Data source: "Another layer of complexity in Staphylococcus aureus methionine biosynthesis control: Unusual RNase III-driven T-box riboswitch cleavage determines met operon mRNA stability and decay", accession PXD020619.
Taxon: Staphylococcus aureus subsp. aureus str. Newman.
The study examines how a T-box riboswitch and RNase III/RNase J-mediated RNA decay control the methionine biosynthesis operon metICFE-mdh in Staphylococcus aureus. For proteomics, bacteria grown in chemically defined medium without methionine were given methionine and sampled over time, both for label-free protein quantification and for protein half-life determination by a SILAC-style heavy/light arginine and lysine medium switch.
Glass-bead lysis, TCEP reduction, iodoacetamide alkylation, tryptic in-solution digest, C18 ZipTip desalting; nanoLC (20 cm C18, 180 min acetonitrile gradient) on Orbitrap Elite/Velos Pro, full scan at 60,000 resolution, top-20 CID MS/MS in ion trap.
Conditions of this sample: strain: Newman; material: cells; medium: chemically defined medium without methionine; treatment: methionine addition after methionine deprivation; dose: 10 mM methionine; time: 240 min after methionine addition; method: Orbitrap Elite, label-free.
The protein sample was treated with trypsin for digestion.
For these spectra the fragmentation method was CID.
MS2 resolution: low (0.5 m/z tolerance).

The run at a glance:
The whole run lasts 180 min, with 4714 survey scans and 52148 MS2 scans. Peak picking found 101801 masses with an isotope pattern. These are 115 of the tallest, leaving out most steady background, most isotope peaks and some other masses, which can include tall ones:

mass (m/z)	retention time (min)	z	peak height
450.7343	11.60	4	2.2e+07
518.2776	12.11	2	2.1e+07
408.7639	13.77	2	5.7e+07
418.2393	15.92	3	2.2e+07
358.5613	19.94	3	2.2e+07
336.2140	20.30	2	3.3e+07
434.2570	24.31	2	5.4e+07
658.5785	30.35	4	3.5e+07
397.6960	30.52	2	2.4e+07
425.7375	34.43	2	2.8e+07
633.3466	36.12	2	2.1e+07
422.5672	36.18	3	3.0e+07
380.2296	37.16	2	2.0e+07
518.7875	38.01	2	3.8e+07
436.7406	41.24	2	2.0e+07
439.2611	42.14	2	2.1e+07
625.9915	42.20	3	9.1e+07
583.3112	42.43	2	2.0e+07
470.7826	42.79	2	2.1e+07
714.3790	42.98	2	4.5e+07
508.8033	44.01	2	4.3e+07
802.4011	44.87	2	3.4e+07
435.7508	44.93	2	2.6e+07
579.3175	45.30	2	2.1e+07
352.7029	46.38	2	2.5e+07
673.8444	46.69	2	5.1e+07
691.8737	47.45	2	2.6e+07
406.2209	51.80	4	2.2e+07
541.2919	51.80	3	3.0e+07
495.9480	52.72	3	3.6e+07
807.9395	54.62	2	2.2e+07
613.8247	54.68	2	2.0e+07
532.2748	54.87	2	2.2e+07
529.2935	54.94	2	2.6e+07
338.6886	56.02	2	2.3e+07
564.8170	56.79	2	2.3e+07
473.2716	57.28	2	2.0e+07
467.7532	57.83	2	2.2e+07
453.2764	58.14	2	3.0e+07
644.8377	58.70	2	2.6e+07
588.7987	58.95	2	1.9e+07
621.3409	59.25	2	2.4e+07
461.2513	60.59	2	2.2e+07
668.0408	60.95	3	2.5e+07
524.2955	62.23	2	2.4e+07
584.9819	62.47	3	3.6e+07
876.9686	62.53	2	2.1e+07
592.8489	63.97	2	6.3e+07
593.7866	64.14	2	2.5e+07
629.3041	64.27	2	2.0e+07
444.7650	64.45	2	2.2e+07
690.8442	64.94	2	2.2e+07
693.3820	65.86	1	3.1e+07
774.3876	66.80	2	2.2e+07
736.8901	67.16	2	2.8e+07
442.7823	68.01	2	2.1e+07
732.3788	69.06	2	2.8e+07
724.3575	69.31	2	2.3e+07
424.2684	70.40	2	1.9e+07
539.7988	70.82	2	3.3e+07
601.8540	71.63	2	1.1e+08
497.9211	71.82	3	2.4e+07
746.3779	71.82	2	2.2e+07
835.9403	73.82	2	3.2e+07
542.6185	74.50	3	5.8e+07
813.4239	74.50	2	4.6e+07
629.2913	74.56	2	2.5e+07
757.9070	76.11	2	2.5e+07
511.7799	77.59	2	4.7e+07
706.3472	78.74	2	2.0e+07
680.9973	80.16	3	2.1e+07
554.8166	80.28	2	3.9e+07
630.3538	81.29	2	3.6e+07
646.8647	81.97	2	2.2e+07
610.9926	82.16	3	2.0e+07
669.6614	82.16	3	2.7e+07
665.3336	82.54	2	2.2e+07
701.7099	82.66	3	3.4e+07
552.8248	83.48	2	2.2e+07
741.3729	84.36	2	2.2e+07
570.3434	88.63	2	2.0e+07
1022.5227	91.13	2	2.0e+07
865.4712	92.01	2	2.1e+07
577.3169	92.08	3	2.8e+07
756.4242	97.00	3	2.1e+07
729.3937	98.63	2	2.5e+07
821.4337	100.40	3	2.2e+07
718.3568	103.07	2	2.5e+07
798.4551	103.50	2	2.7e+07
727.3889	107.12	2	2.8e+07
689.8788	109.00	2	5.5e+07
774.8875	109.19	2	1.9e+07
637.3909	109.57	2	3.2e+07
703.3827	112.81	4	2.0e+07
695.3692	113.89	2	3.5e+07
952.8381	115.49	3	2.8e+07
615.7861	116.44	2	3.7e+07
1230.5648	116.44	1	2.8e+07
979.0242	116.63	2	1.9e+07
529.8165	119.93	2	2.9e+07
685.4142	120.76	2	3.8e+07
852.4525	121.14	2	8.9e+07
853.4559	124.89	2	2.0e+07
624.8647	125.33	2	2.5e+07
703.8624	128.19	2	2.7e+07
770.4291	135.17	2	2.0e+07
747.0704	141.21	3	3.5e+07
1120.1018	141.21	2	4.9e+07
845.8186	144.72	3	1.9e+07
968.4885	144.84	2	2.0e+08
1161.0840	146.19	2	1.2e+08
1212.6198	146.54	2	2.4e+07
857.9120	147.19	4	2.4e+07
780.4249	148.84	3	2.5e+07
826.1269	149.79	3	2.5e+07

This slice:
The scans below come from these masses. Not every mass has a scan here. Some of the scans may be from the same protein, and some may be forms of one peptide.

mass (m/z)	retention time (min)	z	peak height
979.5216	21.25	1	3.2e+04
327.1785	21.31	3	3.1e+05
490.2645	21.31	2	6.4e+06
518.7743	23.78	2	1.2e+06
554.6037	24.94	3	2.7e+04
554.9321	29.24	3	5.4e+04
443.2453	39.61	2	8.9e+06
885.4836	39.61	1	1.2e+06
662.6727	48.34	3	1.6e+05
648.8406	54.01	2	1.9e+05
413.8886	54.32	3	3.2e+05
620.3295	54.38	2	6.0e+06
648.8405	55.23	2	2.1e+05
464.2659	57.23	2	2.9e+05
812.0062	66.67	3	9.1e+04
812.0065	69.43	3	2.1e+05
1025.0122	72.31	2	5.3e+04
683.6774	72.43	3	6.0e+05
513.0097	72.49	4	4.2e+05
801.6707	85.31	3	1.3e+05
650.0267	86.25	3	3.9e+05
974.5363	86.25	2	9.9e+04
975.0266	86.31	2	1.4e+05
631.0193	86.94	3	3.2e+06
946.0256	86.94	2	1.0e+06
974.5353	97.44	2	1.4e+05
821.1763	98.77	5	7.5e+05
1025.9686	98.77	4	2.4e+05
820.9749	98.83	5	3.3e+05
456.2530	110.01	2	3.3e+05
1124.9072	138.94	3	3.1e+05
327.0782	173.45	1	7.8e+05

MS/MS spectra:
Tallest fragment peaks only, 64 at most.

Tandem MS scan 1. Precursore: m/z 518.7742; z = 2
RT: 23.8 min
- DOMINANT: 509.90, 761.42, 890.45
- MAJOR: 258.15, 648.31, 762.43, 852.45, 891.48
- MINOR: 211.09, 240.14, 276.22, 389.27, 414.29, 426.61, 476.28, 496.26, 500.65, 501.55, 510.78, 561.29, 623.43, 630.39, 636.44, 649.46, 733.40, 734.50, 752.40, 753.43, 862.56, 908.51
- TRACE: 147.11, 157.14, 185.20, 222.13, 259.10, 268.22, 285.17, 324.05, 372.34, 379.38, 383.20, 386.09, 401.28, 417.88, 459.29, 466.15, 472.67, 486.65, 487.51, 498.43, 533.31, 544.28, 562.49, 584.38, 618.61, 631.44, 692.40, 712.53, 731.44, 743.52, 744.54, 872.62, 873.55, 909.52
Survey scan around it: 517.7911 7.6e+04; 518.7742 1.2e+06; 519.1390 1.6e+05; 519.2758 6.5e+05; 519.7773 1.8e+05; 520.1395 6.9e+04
First choice: [Carbamidomethyl]-AREFSLEK 90%
Source protein: Elongation factor G (fusA, P68790)
Labelled peaks:
y1	147.11
y2	276.22
y3	389.27
y4	476.28
y5	623.43
y6	752.40
y7	908.51
b2	285.17
b3	414.29
b4	561.29
b5	648.31
b6	761.42
b7	890.45
y2-H2O	258.15
y4-NH3	459.29
b2-NH3	268.22
b4-NH3	544.28
b5-H2O	630.39
a4	533.31
a6	733.40
a7	862.56
p-H2O++	509.90
b4 isotope	562.49
b5 isotope	649.46
y6 isotope	753.43
b6 isotope	762.43
b7 isotope	891.48
y7 isotope	909.52

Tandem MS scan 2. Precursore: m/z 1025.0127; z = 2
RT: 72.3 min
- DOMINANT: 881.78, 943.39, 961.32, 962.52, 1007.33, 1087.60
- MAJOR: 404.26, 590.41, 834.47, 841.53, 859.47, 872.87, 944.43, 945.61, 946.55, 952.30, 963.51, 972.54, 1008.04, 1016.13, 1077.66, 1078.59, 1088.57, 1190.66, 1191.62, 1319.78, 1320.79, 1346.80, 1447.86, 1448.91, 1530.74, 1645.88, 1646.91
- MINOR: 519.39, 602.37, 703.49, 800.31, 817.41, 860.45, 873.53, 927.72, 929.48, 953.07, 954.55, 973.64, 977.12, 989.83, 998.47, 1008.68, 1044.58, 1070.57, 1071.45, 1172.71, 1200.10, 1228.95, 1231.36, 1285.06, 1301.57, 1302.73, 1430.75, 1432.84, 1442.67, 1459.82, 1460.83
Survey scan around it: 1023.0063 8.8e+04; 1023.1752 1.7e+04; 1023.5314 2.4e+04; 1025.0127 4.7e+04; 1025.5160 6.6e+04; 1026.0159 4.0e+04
First choice: ATDNSIKEIDQMIADKEK 99%
Source protein: Ribosome-recycling factor (frr, A6QGF9)
Labelled peaks:
y3	404.26
y4	519.39
y5	590.41
y6	703.49
y7	834.47
y8	962.52
y9	1077.66
y10	1190.66
y11	1319.78
y12	1447.86
y15++	881.78
y17++	989.83
b6	602.37
b8	859.47
b9	972.54
b10	1087.60
b12	1346.80
b13	1459.82
b14	1530.74
b15	1645.88
b17++	952.30
y7-NH3	817.41
y10-H2O	1172.71
y11-NH3	1302.73
y12-NH3	1430.75
b8-H2O	841.53
b9-H2O	954.55
b10-NH3	1070.57
b13-NH3	1442.67
p-H2O++	1016.13
b8 isotope	860.45
y8 isotope	963.51
b9 isotope	973.64
b10-NH3 isotope	1071.45
y9 isotope	1078.59
b10 isotope	1088.57
y10 isotope	1191.62
y11 isotope	1320.79
y12 isotope	1448.91
b13 isotope	1460.83
b15 isotope	1646.91

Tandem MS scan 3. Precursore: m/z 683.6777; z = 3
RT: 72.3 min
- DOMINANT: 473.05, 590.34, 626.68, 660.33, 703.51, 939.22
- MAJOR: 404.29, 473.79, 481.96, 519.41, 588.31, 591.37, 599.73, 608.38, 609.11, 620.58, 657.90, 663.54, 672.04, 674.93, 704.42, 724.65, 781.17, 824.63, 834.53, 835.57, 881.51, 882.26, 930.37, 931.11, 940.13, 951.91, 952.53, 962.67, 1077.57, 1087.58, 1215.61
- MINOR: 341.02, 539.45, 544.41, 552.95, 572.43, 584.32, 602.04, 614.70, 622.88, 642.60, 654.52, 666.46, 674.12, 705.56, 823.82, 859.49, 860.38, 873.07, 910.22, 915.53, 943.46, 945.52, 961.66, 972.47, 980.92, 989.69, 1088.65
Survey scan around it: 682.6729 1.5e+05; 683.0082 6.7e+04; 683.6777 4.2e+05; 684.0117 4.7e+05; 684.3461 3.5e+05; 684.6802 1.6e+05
Same neutral mass as scan 2, in a different charge state and at about the same time. Recurring here: that scan's y4, y5, y6, y7, y8, y9, y15++ and y17++.
First choice: ATDNSIKEIDQMIADKEK 99%
Source protein: Ribosome-recycling factor (frr, A6QGF9)
Labelled peaks:
y3	404.29
y4	519.41
y5	590.34
y6	703.51
y7	834.53
y8	962.67
y8++	481.96
y9	1077.57
y9++	539.45
y11++	660.33
y12++	724.65
y13++	781.17
y14++	824.63
y15++	881.51
y16++	939.22
y16+++	626.68
y17++	989.69
b8	859.49
b9	972.47
b10	1087.58
b10++	544.41
b11	1215.61
b11++	608.38
b12++	674.12
b17++	951.91
y8-NH3	945.52
b6-H2O	584.32
y5 isotope	591.37
y6 isotope	704.42
b8 isotope	860.38
b10 isotope	1088.65

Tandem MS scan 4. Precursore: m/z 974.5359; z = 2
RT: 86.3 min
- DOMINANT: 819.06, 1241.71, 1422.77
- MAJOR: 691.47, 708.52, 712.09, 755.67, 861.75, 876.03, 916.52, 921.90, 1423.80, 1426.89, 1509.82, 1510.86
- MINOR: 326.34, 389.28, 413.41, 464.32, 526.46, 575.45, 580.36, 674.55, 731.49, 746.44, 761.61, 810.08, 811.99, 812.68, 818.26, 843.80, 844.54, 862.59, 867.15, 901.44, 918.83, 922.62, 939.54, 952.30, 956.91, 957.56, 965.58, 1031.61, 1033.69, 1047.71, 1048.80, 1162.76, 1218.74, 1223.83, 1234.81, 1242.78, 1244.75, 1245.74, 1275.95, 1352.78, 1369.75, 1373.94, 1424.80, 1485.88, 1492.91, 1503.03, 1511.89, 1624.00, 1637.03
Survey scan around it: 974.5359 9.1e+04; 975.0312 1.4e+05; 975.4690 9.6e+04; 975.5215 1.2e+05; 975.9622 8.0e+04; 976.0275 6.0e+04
First choice: LLVISPYDK[Carbamidomethyl]TSVADIEK 85%; else something unlisted 15%
Source protein: Ribosome-recycling factor (frr, A6QGF9)
Labelled peaks:
y3	389.28
y5	575.45
y6	674.55
y7	761.61
y9	1047.71
y10	1162.76
y12	1422.77
y12++	712.09
y13	1509.82
y13++	755.67
y14++	811.99
y15++	861.75
b3	326.34
b5	526.46
b8	901.44
b12	1373.94
y8-H2O	844.54
y13-NH3	1492.91
b13-H2O	1426.89
p-H2O++	965.58
y9 isotope	1048.80
y12 isotope	1423.80
y13 isotope	1510.86

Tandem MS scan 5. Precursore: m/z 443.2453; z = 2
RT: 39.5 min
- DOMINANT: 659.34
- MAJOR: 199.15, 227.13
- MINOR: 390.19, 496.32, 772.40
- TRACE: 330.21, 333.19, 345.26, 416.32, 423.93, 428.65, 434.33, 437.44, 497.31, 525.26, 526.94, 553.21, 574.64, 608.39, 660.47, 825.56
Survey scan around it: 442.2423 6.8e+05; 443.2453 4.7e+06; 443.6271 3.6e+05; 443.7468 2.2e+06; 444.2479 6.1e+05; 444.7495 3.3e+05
First choice: ILYYTGR 99%
Source protein: Elongation factor G (fusA, P68790)
Labelled peaks:
y3	333.19
y4	496.32
y5	659.34
y5++	330.21
y6	772.40
b2	227.13
b3	390.19
a2	199.15
y4 isotope	497.31
y5 isotope	660.47

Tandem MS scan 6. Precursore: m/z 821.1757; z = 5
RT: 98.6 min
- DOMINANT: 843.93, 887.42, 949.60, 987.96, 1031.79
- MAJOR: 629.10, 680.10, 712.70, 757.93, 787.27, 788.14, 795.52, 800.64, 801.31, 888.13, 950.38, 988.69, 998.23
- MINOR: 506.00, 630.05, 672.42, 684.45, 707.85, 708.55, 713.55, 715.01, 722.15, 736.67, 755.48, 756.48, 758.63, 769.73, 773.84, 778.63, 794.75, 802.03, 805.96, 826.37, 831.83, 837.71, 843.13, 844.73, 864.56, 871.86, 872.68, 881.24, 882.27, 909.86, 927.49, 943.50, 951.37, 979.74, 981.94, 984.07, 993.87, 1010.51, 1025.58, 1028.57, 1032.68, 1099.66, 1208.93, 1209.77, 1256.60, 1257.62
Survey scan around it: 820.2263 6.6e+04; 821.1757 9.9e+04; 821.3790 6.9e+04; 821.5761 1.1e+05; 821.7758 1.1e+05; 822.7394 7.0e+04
First choice: IGETHEGASQMDWMEQEQDRGITITSAATTAAWEGHR as its M+1 isotope 85%; else something unlisted 15%
Source protein: Elongation factor G (fusA, P68790)
Labelled peaks:
y5	684.45
y6	755.48
y7	826.37
y8	927.49
y9	1028.57
y10	1099.66
y13++	680.10
y14++	736.67
y20+++	715.01
y21+++	757.93
y24+++	887.42
y26+++	987.96
b8	795.52
b10	1010.51
b12	1256.60
b12++	629.10
b13++	722.15
b9-H2O	864.56
y6 isotope	756.48

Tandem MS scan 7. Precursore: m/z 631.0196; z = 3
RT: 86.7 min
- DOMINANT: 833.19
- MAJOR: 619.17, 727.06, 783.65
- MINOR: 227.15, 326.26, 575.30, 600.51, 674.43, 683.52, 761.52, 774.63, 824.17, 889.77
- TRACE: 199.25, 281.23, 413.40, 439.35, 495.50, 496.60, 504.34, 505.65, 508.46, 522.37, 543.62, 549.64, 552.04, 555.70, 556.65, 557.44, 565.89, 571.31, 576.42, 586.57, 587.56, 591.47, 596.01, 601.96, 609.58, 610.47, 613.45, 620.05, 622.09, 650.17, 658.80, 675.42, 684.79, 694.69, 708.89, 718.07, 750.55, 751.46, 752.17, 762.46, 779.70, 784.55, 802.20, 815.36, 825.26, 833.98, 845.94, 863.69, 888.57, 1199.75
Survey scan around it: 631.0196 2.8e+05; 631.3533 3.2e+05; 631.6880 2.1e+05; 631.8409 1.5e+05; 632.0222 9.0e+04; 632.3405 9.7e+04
Relative to scan 4, the neutral mass is about 57.02 Da lighter. Recurring here: scan 4's b3, y5, y6 and y7. Moved by the same mass, divided by the ion's charge: scan 4's y12++ to 683.52, y13++ to 727.06, y14++ to 783.65, y15++ to 833.19.
First choice: LLVISPYDKTSVADIEK 99%
Source protein: Ribosome-recycling factor (frr, A6QGF9)
Labelled peaks:
y5	575.30
y6	674.43
y7	761.52
y12++	683.52
y13++	727.06
y14++	783.65
y15++	833.19
y15+++	555.70
y16++	889.77
b2	227.15
b3	326.26
b4	439.35
b10++	565.89
y13-H2O++	718.07
y14-H2O++	774.63
y15-H2O++	824.17
b11-H2O	1199.75
b11-H2O++	600.51
a2	199.25
y5 isotope	576.42
y6 isotope	675.42
y7 isotope	762.46

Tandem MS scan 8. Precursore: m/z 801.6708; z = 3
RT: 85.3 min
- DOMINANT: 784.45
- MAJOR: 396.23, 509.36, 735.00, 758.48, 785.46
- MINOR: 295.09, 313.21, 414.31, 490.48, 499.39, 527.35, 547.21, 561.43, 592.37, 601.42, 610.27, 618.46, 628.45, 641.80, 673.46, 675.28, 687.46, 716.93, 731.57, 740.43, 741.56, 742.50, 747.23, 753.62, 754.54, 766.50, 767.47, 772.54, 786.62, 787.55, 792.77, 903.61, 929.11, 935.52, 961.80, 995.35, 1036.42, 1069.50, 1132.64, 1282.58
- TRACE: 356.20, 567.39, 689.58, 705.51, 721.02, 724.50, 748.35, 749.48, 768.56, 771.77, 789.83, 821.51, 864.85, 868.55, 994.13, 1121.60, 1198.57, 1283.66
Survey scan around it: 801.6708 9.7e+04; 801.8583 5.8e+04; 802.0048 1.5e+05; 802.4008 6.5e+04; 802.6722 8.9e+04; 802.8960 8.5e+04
First choice: [Delta:H(2)C(2)]-IGETHEGASQMDWMEQEQDR 35%; else something unlisted 65%
Source protein: Elongation factor G (fusA, P68790), if the peptide is right
Labelled peaks:
y4	547.21
y5	675.28
y7	935.52
y8	1121.60
y19++	1132.64
b8	821.51
b10	1036.42
b12	1282.58
b12++	641.80
b13++	735.00
b15++	864.85
b16++	929.11
b12 isotope	1283.66

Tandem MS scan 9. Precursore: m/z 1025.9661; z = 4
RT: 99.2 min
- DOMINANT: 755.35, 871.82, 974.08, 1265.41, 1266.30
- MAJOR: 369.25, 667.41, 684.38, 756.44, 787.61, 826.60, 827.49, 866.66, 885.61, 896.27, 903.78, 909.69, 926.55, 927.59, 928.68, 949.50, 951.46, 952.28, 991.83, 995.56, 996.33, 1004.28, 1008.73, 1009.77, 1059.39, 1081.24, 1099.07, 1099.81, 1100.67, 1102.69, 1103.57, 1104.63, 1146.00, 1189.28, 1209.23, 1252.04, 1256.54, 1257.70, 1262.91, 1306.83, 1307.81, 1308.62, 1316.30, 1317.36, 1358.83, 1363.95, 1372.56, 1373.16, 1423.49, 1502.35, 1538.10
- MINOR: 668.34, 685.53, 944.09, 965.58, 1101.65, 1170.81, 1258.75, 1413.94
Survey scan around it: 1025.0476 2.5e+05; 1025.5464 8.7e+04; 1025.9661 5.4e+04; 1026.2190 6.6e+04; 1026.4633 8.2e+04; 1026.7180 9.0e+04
First choice: IGETHEGASQMDWMEQEQDRGITITSAATTAAWEGHR 90%
Source protein: Elongation factor G (fusA, P68790)
Labelled peaks:
y3	369.25
y5	684.38
y6	755.35
y7	826.60
y8	927.59
y10	1099.81
y11	1170.81
y13	1358.83
y25++	1423.49
y31+++	1146.00
b6	667.41
b12	1256.54
b22++	1265.41
b24++	1372.56
b23-H2O++	1306.83
b25-H2O++	1413.94
y5 isotope	685.53
y6 isotope	756.44
y8 isotope	928.68
y10 isotope	1100.67

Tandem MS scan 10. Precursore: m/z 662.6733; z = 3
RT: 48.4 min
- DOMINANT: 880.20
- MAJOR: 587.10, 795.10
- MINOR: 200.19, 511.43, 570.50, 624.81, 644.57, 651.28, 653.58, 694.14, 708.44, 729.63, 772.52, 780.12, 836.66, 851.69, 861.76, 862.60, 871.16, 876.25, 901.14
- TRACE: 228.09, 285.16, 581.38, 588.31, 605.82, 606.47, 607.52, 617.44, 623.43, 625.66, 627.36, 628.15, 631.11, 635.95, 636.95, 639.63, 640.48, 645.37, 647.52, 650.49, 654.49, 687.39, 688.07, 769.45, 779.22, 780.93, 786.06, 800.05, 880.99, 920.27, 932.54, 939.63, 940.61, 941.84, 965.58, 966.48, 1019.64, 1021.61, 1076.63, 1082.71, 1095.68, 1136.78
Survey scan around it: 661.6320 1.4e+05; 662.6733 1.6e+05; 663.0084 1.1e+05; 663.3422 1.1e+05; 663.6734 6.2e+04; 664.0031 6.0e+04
First choice: NIGIMAHIDAGK[Carbamidomethyl]TTTTER 70%; else something unlisted 30%
Source protein: Elongation factor G (fusA, P68790), if the peptide is right
Labelled peaks:
y6	708.44
y9++	511.43
y12++	694.14
y13++	729.63
y14++	795.10
y15++	851.69
y16++	880.20
y16+++	587.10
b2	228.09
b3	285.16
b9	965.58
a2	200.19
b9 isotope	966.48

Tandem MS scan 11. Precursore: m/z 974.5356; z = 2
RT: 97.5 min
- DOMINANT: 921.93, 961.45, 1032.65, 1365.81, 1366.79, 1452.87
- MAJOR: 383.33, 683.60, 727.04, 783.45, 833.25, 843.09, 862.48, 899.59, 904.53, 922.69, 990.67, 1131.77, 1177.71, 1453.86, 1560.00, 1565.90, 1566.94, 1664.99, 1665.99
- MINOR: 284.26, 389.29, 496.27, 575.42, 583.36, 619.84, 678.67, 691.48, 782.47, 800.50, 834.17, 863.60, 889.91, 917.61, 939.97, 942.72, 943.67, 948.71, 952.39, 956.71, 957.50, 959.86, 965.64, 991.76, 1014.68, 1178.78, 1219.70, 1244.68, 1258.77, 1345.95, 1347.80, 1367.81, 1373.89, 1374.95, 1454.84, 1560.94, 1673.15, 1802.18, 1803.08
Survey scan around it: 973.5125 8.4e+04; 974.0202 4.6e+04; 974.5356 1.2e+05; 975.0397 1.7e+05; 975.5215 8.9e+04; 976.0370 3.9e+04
The same precursor as scan 4, but 11 min later. A modification may sit on another residue here, which would move the fragments between the two sites. Recurring here: scan 4's b12, y3 and y5.
First choice: [Carbamidomethyl]-LLVISPYDKTSVADIEK 70%; else something unlisted 30%
Source protein: Ribosome-recycling factor (frr, A6QGF9), if the peptide is right
Labelled peaks:
y3	389.29
y5	575.42
y8	862.48
y9	990.67
y12	1365.81
y12++	683.60
y13	1452.87
y13++	727.04
y14	1565.90
y14++	783.45
y15	1664.99
y15++	833.25
y16++	889.91
b2	284.26
b3	383.33
b5	583.36
b12	1373.89
b14	1560.00
b15	1673.15
b16	1802.18
y12-H2O	1347.80
b4 or y9++	496.27
p-H2O++	965.64
y8 isotope	863.60
y9 isotope	991.76
y12 isotope	1366.79
b12 isotope	1374.95
y13 isotope	1453.86
b14 isotope	1560.94
y14 isotope	1566.94
y15 isotope	1665.99
b16 isotope	1803.08

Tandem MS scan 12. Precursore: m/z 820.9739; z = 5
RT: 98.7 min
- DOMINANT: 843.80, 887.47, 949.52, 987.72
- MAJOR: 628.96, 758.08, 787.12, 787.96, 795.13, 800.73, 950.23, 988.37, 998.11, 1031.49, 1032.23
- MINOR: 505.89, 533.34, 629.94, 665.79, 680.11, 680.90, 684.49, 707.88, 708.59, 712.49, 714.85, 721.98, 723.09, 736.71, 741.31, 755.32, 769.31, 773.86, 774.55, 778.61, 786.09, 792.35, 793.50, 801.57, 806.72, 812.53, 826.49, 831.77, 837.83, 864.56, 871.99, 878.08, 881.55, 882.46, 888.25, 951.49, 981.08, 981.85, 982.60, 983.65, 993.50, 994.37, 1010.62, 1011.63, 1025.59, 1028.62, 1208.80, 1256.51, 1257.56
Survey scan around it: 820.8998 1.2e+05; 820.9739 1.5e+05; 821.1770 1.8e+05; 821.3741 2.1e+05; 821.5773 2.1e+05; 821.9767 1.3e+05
Same neutral mass as scan 9, in a different charge state. Shared peaks include scan 9's b12, y5, y6 and y7.
First choice: IGETHEGASQMDWMEQEQDRGITITSAATTAAWEGHR 99%
Source protein: Elongation factor G (fusA, P68790)
Labelled peaks:
y5	684.49
y6	755.32
y7	826.49
y9	1028.62
y13++	680.11
y18++	950.23
y20+++	714.85
y22+++	800.73
y24+++	887.47
y26+++	987.72
y27+++	1031.49
b12	1256.51
b12++	628.96
b13++	721.98
b10-NH3	993.50
b10 or y9-H2O	1010.62
b10-NH3 isotope	994.37

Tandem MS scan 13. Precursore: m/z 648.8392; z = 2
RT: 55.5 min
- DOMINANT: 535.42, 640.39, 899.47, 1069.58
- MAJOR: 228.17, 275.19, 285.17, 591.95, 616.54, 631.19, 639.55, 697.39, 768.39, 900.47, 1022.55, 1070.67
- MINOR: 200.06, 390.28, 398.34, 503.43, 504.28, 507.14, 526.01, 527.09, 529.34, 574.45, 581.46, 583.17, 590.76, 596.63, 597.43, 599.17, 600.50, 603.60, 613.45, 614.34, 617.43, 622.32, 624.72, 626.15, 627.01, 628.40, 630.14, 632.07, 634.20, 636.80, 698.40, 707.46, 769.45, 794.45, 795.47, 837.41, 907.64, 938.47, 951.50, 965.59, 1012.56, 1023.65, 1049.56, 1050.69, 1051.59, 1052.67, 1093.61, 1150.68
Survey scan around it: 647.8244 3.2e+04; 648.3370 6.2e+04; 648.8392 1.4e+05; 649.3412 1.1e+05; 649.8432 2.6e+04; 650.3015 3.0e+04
First choice: NIGIMAH[Carbamidomethyl]IDAGK 75%; else something unlisted 25%
Source protein: Elongation factor G (fusA, P68790), if the peptide is right
Labelled peaks:
y3	275.19
y4	390.28
y5	503.43
y6	697.39
y7	768.39
y8	899.47
y9	1012.56
y10	1069.58
y10++	535.42
y11++	591.95
b2	228.17
b3	285.17
b4	398.34
b5	529.34
b7	794.45
b8	907.64
b9	1022.55
b10	1093.61
b11	1150.68
y10-H2O	1051.59
a2	200.06
p-H2O++	639.55
y6 isotope	698.40
y7 isotope	769.45
y8 isotope	900.47
b9 isotope	1023.65
y10-H2O isotope	1052.67
y10 isotope	1070.67

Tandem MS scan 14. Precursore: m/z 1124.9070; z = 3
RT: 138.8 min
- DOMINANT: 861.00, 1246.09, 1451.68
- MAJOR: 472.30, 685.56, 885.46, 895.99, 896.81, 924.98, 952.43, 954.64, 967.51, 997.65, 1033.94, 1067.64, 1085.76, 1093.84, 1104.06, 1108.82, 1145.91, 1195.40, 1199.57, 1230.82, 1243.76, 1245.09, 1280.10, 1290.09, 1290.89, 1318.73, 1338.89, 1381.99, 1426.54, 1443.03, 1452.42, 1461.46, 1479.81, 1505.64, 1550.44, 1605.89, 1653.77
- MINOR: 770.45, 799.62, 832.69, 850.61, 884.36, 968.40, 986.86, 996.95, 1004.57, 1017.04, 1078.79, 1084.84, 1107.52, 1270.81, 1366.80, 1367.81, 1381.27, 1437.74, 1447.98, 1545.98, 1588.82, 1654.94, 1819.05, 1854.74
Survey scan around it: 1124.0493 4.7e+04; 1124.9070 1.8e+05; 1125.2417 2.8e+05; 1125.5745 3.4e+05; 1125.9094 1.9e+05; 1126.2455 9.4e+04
First choice: ANSNLLN[Deamidated]GVTVDYYGAPTPVQQLASINVPEAR 40%; else AN[Deamidated]SNLLNGVTVDYYGAPTPVQQLASINVPEAR 10%; else ANSN[Deamidated]LLNGVTVDYYGAPTPVQQLASINVPEAR 10%; else something unlisted 40%
The site of the modification is ambiguous.
Source protein: Ribosome-recycling factor (frr, A6QGF9), if the peptide is right
Labelled peaks (best match):
y4	472.30
y6	685.56
y8	885.46
y17++	895.99
y18++	924.98
b9	884.36
b12	1199.57
b16	1653.77
b28++	1451.68
y15-NH3	1605.89
b10-H2O	967.51
b11-NH3	1067.64
y23++ or b24++	1245.09
b16 isotope	1654.94

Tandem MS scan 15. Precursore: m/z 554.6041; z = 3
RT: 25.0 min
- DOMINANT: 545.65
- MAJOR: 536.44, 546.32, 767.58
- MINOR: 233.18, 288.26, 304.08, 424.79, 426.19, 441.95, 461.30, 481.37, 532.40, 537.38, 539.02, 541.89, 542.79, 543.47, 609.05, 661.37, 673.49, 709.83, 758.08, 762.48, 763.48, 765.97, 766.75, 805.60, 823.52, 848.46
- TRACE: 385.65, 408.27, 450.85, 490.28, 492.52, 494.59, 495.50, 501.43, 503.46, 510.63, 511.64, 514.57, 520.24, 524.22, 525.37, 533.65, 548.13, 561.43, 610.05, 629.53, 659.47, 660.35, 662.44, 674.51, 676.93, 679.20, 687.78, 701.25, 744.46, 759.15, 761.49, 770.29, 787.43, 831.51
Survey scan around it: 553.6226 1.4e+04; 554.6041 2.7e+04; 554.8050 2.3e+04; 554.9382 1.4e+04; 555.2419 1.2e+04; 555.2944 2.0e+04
First choice: no reliable match

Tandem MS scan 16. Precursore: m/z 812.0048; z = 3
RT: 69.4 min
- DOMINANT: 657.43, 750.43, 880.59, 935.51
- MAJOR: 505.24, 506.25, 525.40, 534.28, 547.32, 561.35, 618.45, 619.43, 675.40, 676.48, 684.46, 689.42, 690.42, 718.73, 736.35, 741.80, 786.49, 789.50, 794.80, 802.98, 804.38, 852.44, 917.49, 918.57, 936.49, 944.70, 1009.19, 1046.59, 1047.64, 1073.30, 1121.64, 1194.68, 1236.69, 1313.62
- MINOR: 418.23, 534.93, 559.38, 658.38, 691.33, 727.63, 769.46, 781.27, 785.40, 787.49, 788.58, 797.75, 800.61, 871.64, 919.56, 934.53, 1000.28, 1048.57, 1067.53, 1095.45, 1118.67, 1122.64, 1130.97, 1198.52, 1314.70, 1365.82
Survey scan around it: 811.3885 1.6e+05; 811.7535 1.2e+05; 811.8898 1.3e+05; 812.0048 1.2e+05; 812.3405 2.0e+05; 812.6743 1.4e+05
First choice: IGETH[Carbamidomethyl]EGASQMDWMEQEQDR 30%; else [Carbamidomethyl]-IGETHEGASQMDWMEQEQDR 20%; else IGETHE[Carbamidomethyl]GASQMDWMEQEQDR 10%; else IGE[Carbamidomethyl]THEGASQMDWMEQEQDR 5%; else something unlisted 35%
The site of the modification is ambiguous.
Source protein: Elongation factor G (fusA, P68790), if the peptide is right
Labelled peaks (best match):
y3	418.23
y4	547.32
y5	675.40
y6	804.38
y7	935.51
y8++	561.35
y9	1236.69
y10++	684.46
b7	781.27
b8	852.44
b10	1067.53
b10++	534.28
b11	1198.52
b12	1313.62
b12++	657.43
b13++	750.43
b15++	880.59
b16++	944.70
b17++	1009.19
b18++	1073.30
y7-H2O	917.49
b10-H2O++	525.40
b15-H2O++	871.64
y8 or b19-H2O++	1121.64
y5 isotope	676.48
y7 isotope	936.49
b12 isotope	1314.70

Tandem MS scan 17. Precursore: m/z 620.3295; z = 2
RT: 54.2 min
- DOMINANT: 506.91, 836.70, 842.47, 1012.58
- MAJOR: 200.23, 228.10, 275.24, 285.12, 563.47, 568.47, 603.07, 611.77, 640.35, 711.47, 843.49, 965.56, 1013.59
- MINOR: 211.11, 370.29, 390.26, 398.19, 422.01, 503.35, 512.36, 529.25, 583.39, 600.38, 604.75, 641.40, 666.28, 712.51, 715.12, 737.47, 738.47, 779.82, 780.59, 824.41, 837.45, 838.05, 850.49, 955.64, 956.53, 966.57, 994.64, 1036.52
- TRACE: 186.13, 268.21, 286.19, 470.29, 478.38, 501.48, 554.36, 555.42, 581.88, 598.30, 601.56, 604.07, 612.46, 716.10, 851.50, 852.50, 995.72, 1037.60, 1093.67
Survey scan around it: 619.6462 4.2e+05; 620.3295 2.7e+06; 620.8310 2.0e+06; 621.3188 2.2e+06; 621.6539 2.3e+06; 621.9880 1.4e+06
First choice: NIGIMAHIDAGK 99%
Source protein: Elongation factor G (fusA, P68790)
Labelled peaks:
y3	275.24
y4	390.26
y5	503.35
y6	640.35
y7	711.47
y8	842.47
y9	955.64
y9++	478.38
y10	1012.58
y10++	506.91
y11++	563.47
b2	228.10
b3	285.12
b4	398.19
b5	529.25
b6	600.38
b7	737.47
b8	850.49
b9	965.56
b10	1036.52
b11	1093.67
y2-H2O	186.13
y8-H2O	824.41
y10-H2O	994.64
b2-NH3	211.11
b3-NH3	268.21
b5-NH3	512.36
b6-NH3	583.39
a2	200.23
a4	370.29
p-H2O++	611.77
y6 isotope	641.40
y7 isotope	712.51
y8 isotope	843.49
b8 isotope	851.50
y9 isotope	956.53
b9 isotope	966.57
y10-H2O isotope	995.72
y10 isotope	1013.59
b10 isotope	1037.60

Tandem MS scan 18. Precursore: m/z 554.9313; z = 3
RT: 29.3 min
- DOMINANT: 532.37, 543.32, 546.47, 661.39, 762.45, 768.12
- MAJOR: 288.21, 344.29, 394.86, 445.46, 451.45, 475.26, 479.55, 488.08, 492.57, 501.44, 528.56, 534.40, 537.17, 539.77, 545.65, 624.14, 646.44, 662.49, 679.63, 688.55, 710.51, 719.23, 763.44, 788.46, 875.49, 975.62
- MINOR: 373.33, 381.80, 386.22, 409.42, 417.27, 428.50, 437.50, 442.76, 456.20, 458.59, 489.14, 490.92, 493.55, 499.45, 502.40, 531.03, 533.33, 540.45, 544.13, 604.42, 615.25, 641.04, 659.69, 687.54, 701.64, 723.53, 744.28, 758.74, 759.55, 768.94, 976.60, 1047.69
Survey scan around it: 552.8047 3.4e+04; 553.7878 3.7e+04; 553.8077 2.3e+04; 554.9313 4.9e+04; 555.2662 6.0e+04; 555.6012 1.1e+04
First choice: KDEKN[Deamidated]GDITEDELR 90%
Source protein: Ribosome-recycling factor (frr, A6QGF9)
Labelled peaks:
y2	288.21
y3	417.27
y4	532.37
y5	661.39
y6	762.45
y7	875.49
y9	1047.69
y12++	710.51
y13++	768.12
b3	373.33
b4	501.44
b7	788.46
b7++	394.86
b8++	451.45
b11++	624.14
b12++	688.55
y4 isotope	533.33
y5 isotope	662.49
y6 isotope	763.44

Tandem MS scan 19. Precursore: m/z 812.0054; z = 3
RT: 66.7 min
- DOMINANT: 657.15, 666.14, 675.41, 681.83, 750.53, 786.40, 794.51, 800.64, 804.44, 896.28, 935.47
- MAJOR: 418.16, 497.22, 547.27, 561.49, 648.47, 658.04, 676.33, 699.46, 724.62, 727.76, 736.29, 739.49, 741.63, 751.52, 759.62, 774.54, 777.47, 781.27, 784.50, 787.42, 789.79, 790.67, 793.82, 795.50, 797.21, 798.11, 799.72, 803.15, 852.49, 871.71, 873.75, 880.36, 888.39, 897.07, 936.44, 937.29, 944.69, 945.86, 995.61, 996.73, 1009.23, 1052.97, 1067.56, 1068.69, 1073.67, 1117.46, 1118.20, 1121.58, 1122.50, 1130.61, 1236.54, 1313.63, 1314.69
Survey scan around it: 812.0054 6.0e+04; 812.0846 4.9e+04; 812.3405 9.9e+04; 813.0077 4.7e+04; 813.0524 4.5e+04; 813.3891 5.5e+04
First choice: [Carbamidomethyl]-IGETHEGASQMDWMEQEQDR 30%; else IGETH[Carbamidomethyl]EGASQMDWMEQEQDR 25%; else IGETHE[Carbamidomethyl]GASQMDWMEQEQDR 5%; else IGE[Carbamidomethyl]THEGASQMDWMEQEQDR 5%; else something unlisted 35%
The site of the modification is ambiguous.
Source protein: Elongation factor G (fusA, P68790), if the peptide is right
Labelled peaks (best match):
y3	418.16
y4	547.27
y5	675.41
y6	804.44
y7	935.47
y8	1121.58
y8++	561.49
y9	1236.54
b7	781.27
b8	852.49
b10	1067.56
b12	1313.63
b12++	657.15
b13++	750.53
b15++	880.36
b16++	944.69
b17++	1009.23
b19++	1130.61
b12-H2O++	648.47
y5 isotope	676.33
y7 isotope	936.44
y8 isotope	1122.50
b12 isotope	1314.69

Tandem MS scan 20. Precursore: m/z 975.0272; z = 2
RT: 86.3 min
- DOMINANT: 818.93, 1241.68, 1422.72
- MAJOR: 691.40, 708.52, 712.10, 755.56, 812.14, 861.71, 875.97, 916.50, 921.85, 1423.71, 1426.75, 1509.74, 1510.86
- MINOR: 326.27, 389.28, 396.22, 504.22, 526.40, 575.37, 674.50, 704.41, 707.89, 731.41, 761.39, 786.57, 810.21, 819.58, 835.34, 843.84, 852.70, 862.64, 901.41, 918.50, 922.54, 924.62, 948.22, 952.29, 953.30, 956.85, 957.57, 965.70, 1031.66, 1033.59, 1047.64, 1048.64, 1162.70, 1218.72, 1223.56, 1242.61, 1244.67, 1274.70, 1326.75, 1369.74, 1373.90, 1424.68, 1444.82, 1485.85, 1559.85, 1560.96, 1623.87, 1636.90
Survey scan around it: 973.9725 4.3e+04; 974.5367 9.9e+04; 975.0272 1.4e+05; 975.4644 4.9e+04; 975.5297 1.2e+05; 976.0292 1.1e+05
Relative to scan 4, this peptide measures about 0.98 Da heavier. The peaks in common include that scan's b3, b5, b8, y3, y5, y6 and y7.
First choice: LLVISPYDK[Carboxymethyl]TSVADIEK 75%; else something unlisted 25%
Source protein: Ribosome-recycling factor (frr, A6QGF9), if the peptide is right
Labelled peaks:
y3	389.28
y4	504.22
y5	575.37
y6	674.50
y7	761.39
y11	1326.75
y12	1423.71
y14	1623.87
y16++	918.50
b3	326.27
b5	526.40
b7	786.57
b8	901.41
b14	1560.96
y9-NH3	1031.66
y12 isotope	1424.68

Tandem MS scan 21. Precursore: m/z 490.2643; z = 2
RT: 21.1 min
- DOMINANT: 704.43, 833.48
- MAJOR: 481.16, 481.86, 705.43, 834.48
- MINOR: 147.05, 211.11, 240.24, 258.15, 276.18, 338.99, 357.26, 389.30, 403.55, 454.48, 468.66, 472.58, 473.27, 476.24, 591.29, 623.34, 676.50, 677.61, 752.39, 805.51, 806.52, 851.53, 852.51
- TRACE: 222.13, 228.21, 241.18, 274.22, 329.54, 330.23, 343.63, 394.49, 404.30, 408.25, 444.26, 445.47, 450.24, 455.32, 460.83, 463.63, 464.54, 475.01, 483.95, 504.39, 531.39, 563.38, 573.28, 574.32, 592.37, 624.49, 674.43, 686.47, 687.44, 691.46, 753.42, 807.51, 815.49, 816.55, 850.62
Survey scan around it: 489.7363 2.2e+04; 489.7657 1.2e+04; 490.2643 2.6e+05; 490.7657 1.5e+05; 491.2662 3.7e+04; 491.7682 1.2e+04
Relative to scan 1, this peptide measures about 57.02 Da lighter. The peaks in common include scan 1's y1, y2, y3, y5 and y6. Shifted by that mass: that scan's b2 to 228.21, b3 to 357.26, b4 to 504.39, b5 to 591.29, b6 to 704.43.
First choice: AREFSLEK 99%
Source protein: Elongation factor G (fusA, P68790)
Labelled peaks:
y1	147.05
y2	276.18
y3	389.30
y5	623.34
y6	752.39
b2	228.21
b3	357.26
b4	504.39
b5	591.29
b6	704.43
b7	833.48
y2-H2O	258.15
b2-NH3	211.11
b5-H2O	573.28
b6-H2O	686.47
b7-H2O	815.49
p-H2O++	481.16
b5 isotope	592.37
y5 isotope	624.49
b6 isotope	705.43
y6 isotope	753.42
b7 isotope	834.48

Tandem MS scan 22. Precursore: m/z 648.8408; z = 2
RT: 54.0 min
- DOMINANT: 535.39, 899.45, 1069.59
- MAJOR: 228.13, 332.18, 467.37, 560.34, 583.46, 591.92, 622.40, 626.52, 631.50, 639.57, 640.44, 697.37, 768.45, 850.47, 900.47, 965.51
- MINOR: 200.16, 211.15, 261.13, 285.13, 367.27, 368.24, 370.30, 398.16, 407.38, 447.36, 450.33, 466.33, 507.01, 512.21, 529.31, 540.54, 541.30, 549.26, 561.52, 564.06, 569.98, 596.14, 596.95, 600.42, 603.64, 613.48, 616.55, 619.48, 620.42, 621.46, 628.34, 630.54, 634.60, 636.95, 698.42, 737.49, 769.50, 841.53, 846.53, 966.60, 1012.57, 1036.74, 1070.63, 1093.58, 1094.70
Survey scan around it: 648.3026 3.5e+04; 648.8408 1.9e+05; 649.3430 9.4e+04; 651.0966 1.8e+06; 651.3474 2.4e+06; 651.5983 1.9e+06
First choice: no confident match

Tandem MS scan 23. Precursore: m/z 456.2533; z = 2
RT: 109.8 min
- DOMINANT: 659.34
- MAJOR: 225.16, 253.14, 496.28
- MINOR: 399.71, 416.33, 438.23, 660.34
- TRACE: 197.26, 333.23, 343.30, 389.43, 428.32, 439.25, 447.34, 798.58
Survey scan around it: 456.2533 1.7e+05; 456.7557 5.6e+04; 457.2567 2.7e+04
First choice: unidentified

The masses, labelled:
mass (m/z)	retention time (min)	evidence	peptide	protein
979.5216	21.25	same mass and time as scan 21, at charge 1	AREFSLEK	fusA
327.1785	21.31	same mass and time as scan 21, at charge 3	AREFSLEK	fusA
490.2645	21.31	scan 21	AREFSLEK	fusA
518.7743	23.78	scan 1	[Carbamidomethyl]-AREFSLEK	fusA
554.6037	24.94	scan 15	unknown	-
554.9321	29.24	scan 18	KDEKN[Deamidated]GDITEDELR	frr
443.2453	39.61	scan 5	ILYYTGR	fusA
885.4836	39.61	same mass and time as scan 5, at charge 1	ILYYTGR	fusA
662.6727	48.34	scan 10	NIGIMAHIDAGK[Carbamidomethyl]TTTTER (uncertain)	fusA, if the peptide is right
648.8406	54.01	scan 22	unknown	-
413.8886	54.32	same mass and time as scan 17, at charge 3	NIGIMAHIDAGK	fusA
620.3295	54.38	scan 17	NIGIMAHIDAGK	fusA
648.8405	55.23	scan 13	NIGIMAH[Carbamidomethyl]IDAGK (uncertain)	fusA, if the peptide is right
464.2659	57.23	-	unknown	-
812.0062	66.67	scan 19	[Carbamidomethyl]-IGETHEGASQMDWMEQEQDR (only a guess)	fusA, if the peptide is right
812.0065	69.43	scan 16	IGETH[Carbamidomethyl]EGASQMDWMEQEQDR (only a guess)	fusA, if the peptide is right
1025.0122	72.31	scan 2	ATDNSIKEIDQMIADKEK	frr
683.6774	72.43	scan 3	ATDNSIKEIDQMIADKEK	frr
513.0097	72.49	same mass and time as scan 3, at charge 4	ATDNSIKEIDQMIADKEK	frr
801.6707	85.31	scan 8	[Delta:H(2)C(2)]-IGETHEGASQMDWMEQEQDR (only a guess)	fusA, if the peptide is right
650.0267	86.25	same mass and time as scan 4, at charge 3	LLVISPYDK[Carbamidomethyl]TSVADIEK	frr
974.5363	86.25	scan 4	LLVISPYDK[Carbamidomethyl]TSVADIEK	frr
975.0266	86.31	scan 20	LLVISPYDK[Carboxymethyl]TSVADIEK (uncertain)	frr, if the peptide is right
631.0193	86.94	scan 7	LLVISPYDKTSVADIEK	frr
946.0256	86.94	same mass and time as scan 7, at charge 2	LLVISPYDKTSVADIEK	frr
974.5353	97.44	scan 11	[Carbamidomethyl]-LLVISPYDKTSVADIEK (uncertain)	frr, if the peptide is right
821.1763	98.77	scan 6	IGETHEGASQMDWMEQEQDRGITITSAATTAAWEGHR as its M+1 isotope	fusA
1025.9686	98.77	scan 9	IGETHEGASQMDWMEQEQDRGITITSAATTAAWEGHR	fusA
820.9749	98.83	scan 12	IGETHEGASQMDWMEQEQDRGITITSAATTAAWEGHR	fusA
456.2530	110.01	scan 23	unknown	-
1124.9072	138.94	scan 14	ANSNLLN[Deamidated]GVTVDYYGAPTPVQQLASINVPEAR (only a guess)	frr, if the peptide is right
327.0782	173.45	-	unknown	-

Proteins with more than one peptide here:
- Scans 1, 5, 6, 9, 12, 17 and 21: 4 peptides of Elongation factor G (fusA, P68790). These scans cover residues 2-9, 12-23, 30-36 and 40-76 of its 693 residues. Scans 8, 10, 13, 16 and 19 may belong here too.
- Scans 2, 3, 4, 7 and 18: 3 peptides of Ribosome-recycling factor (frr, A6QGF9). These scans cover residues 63-79, 140-153 and 162-179 of its 184 residues. Scans 11, 14 and 20 may belong here too.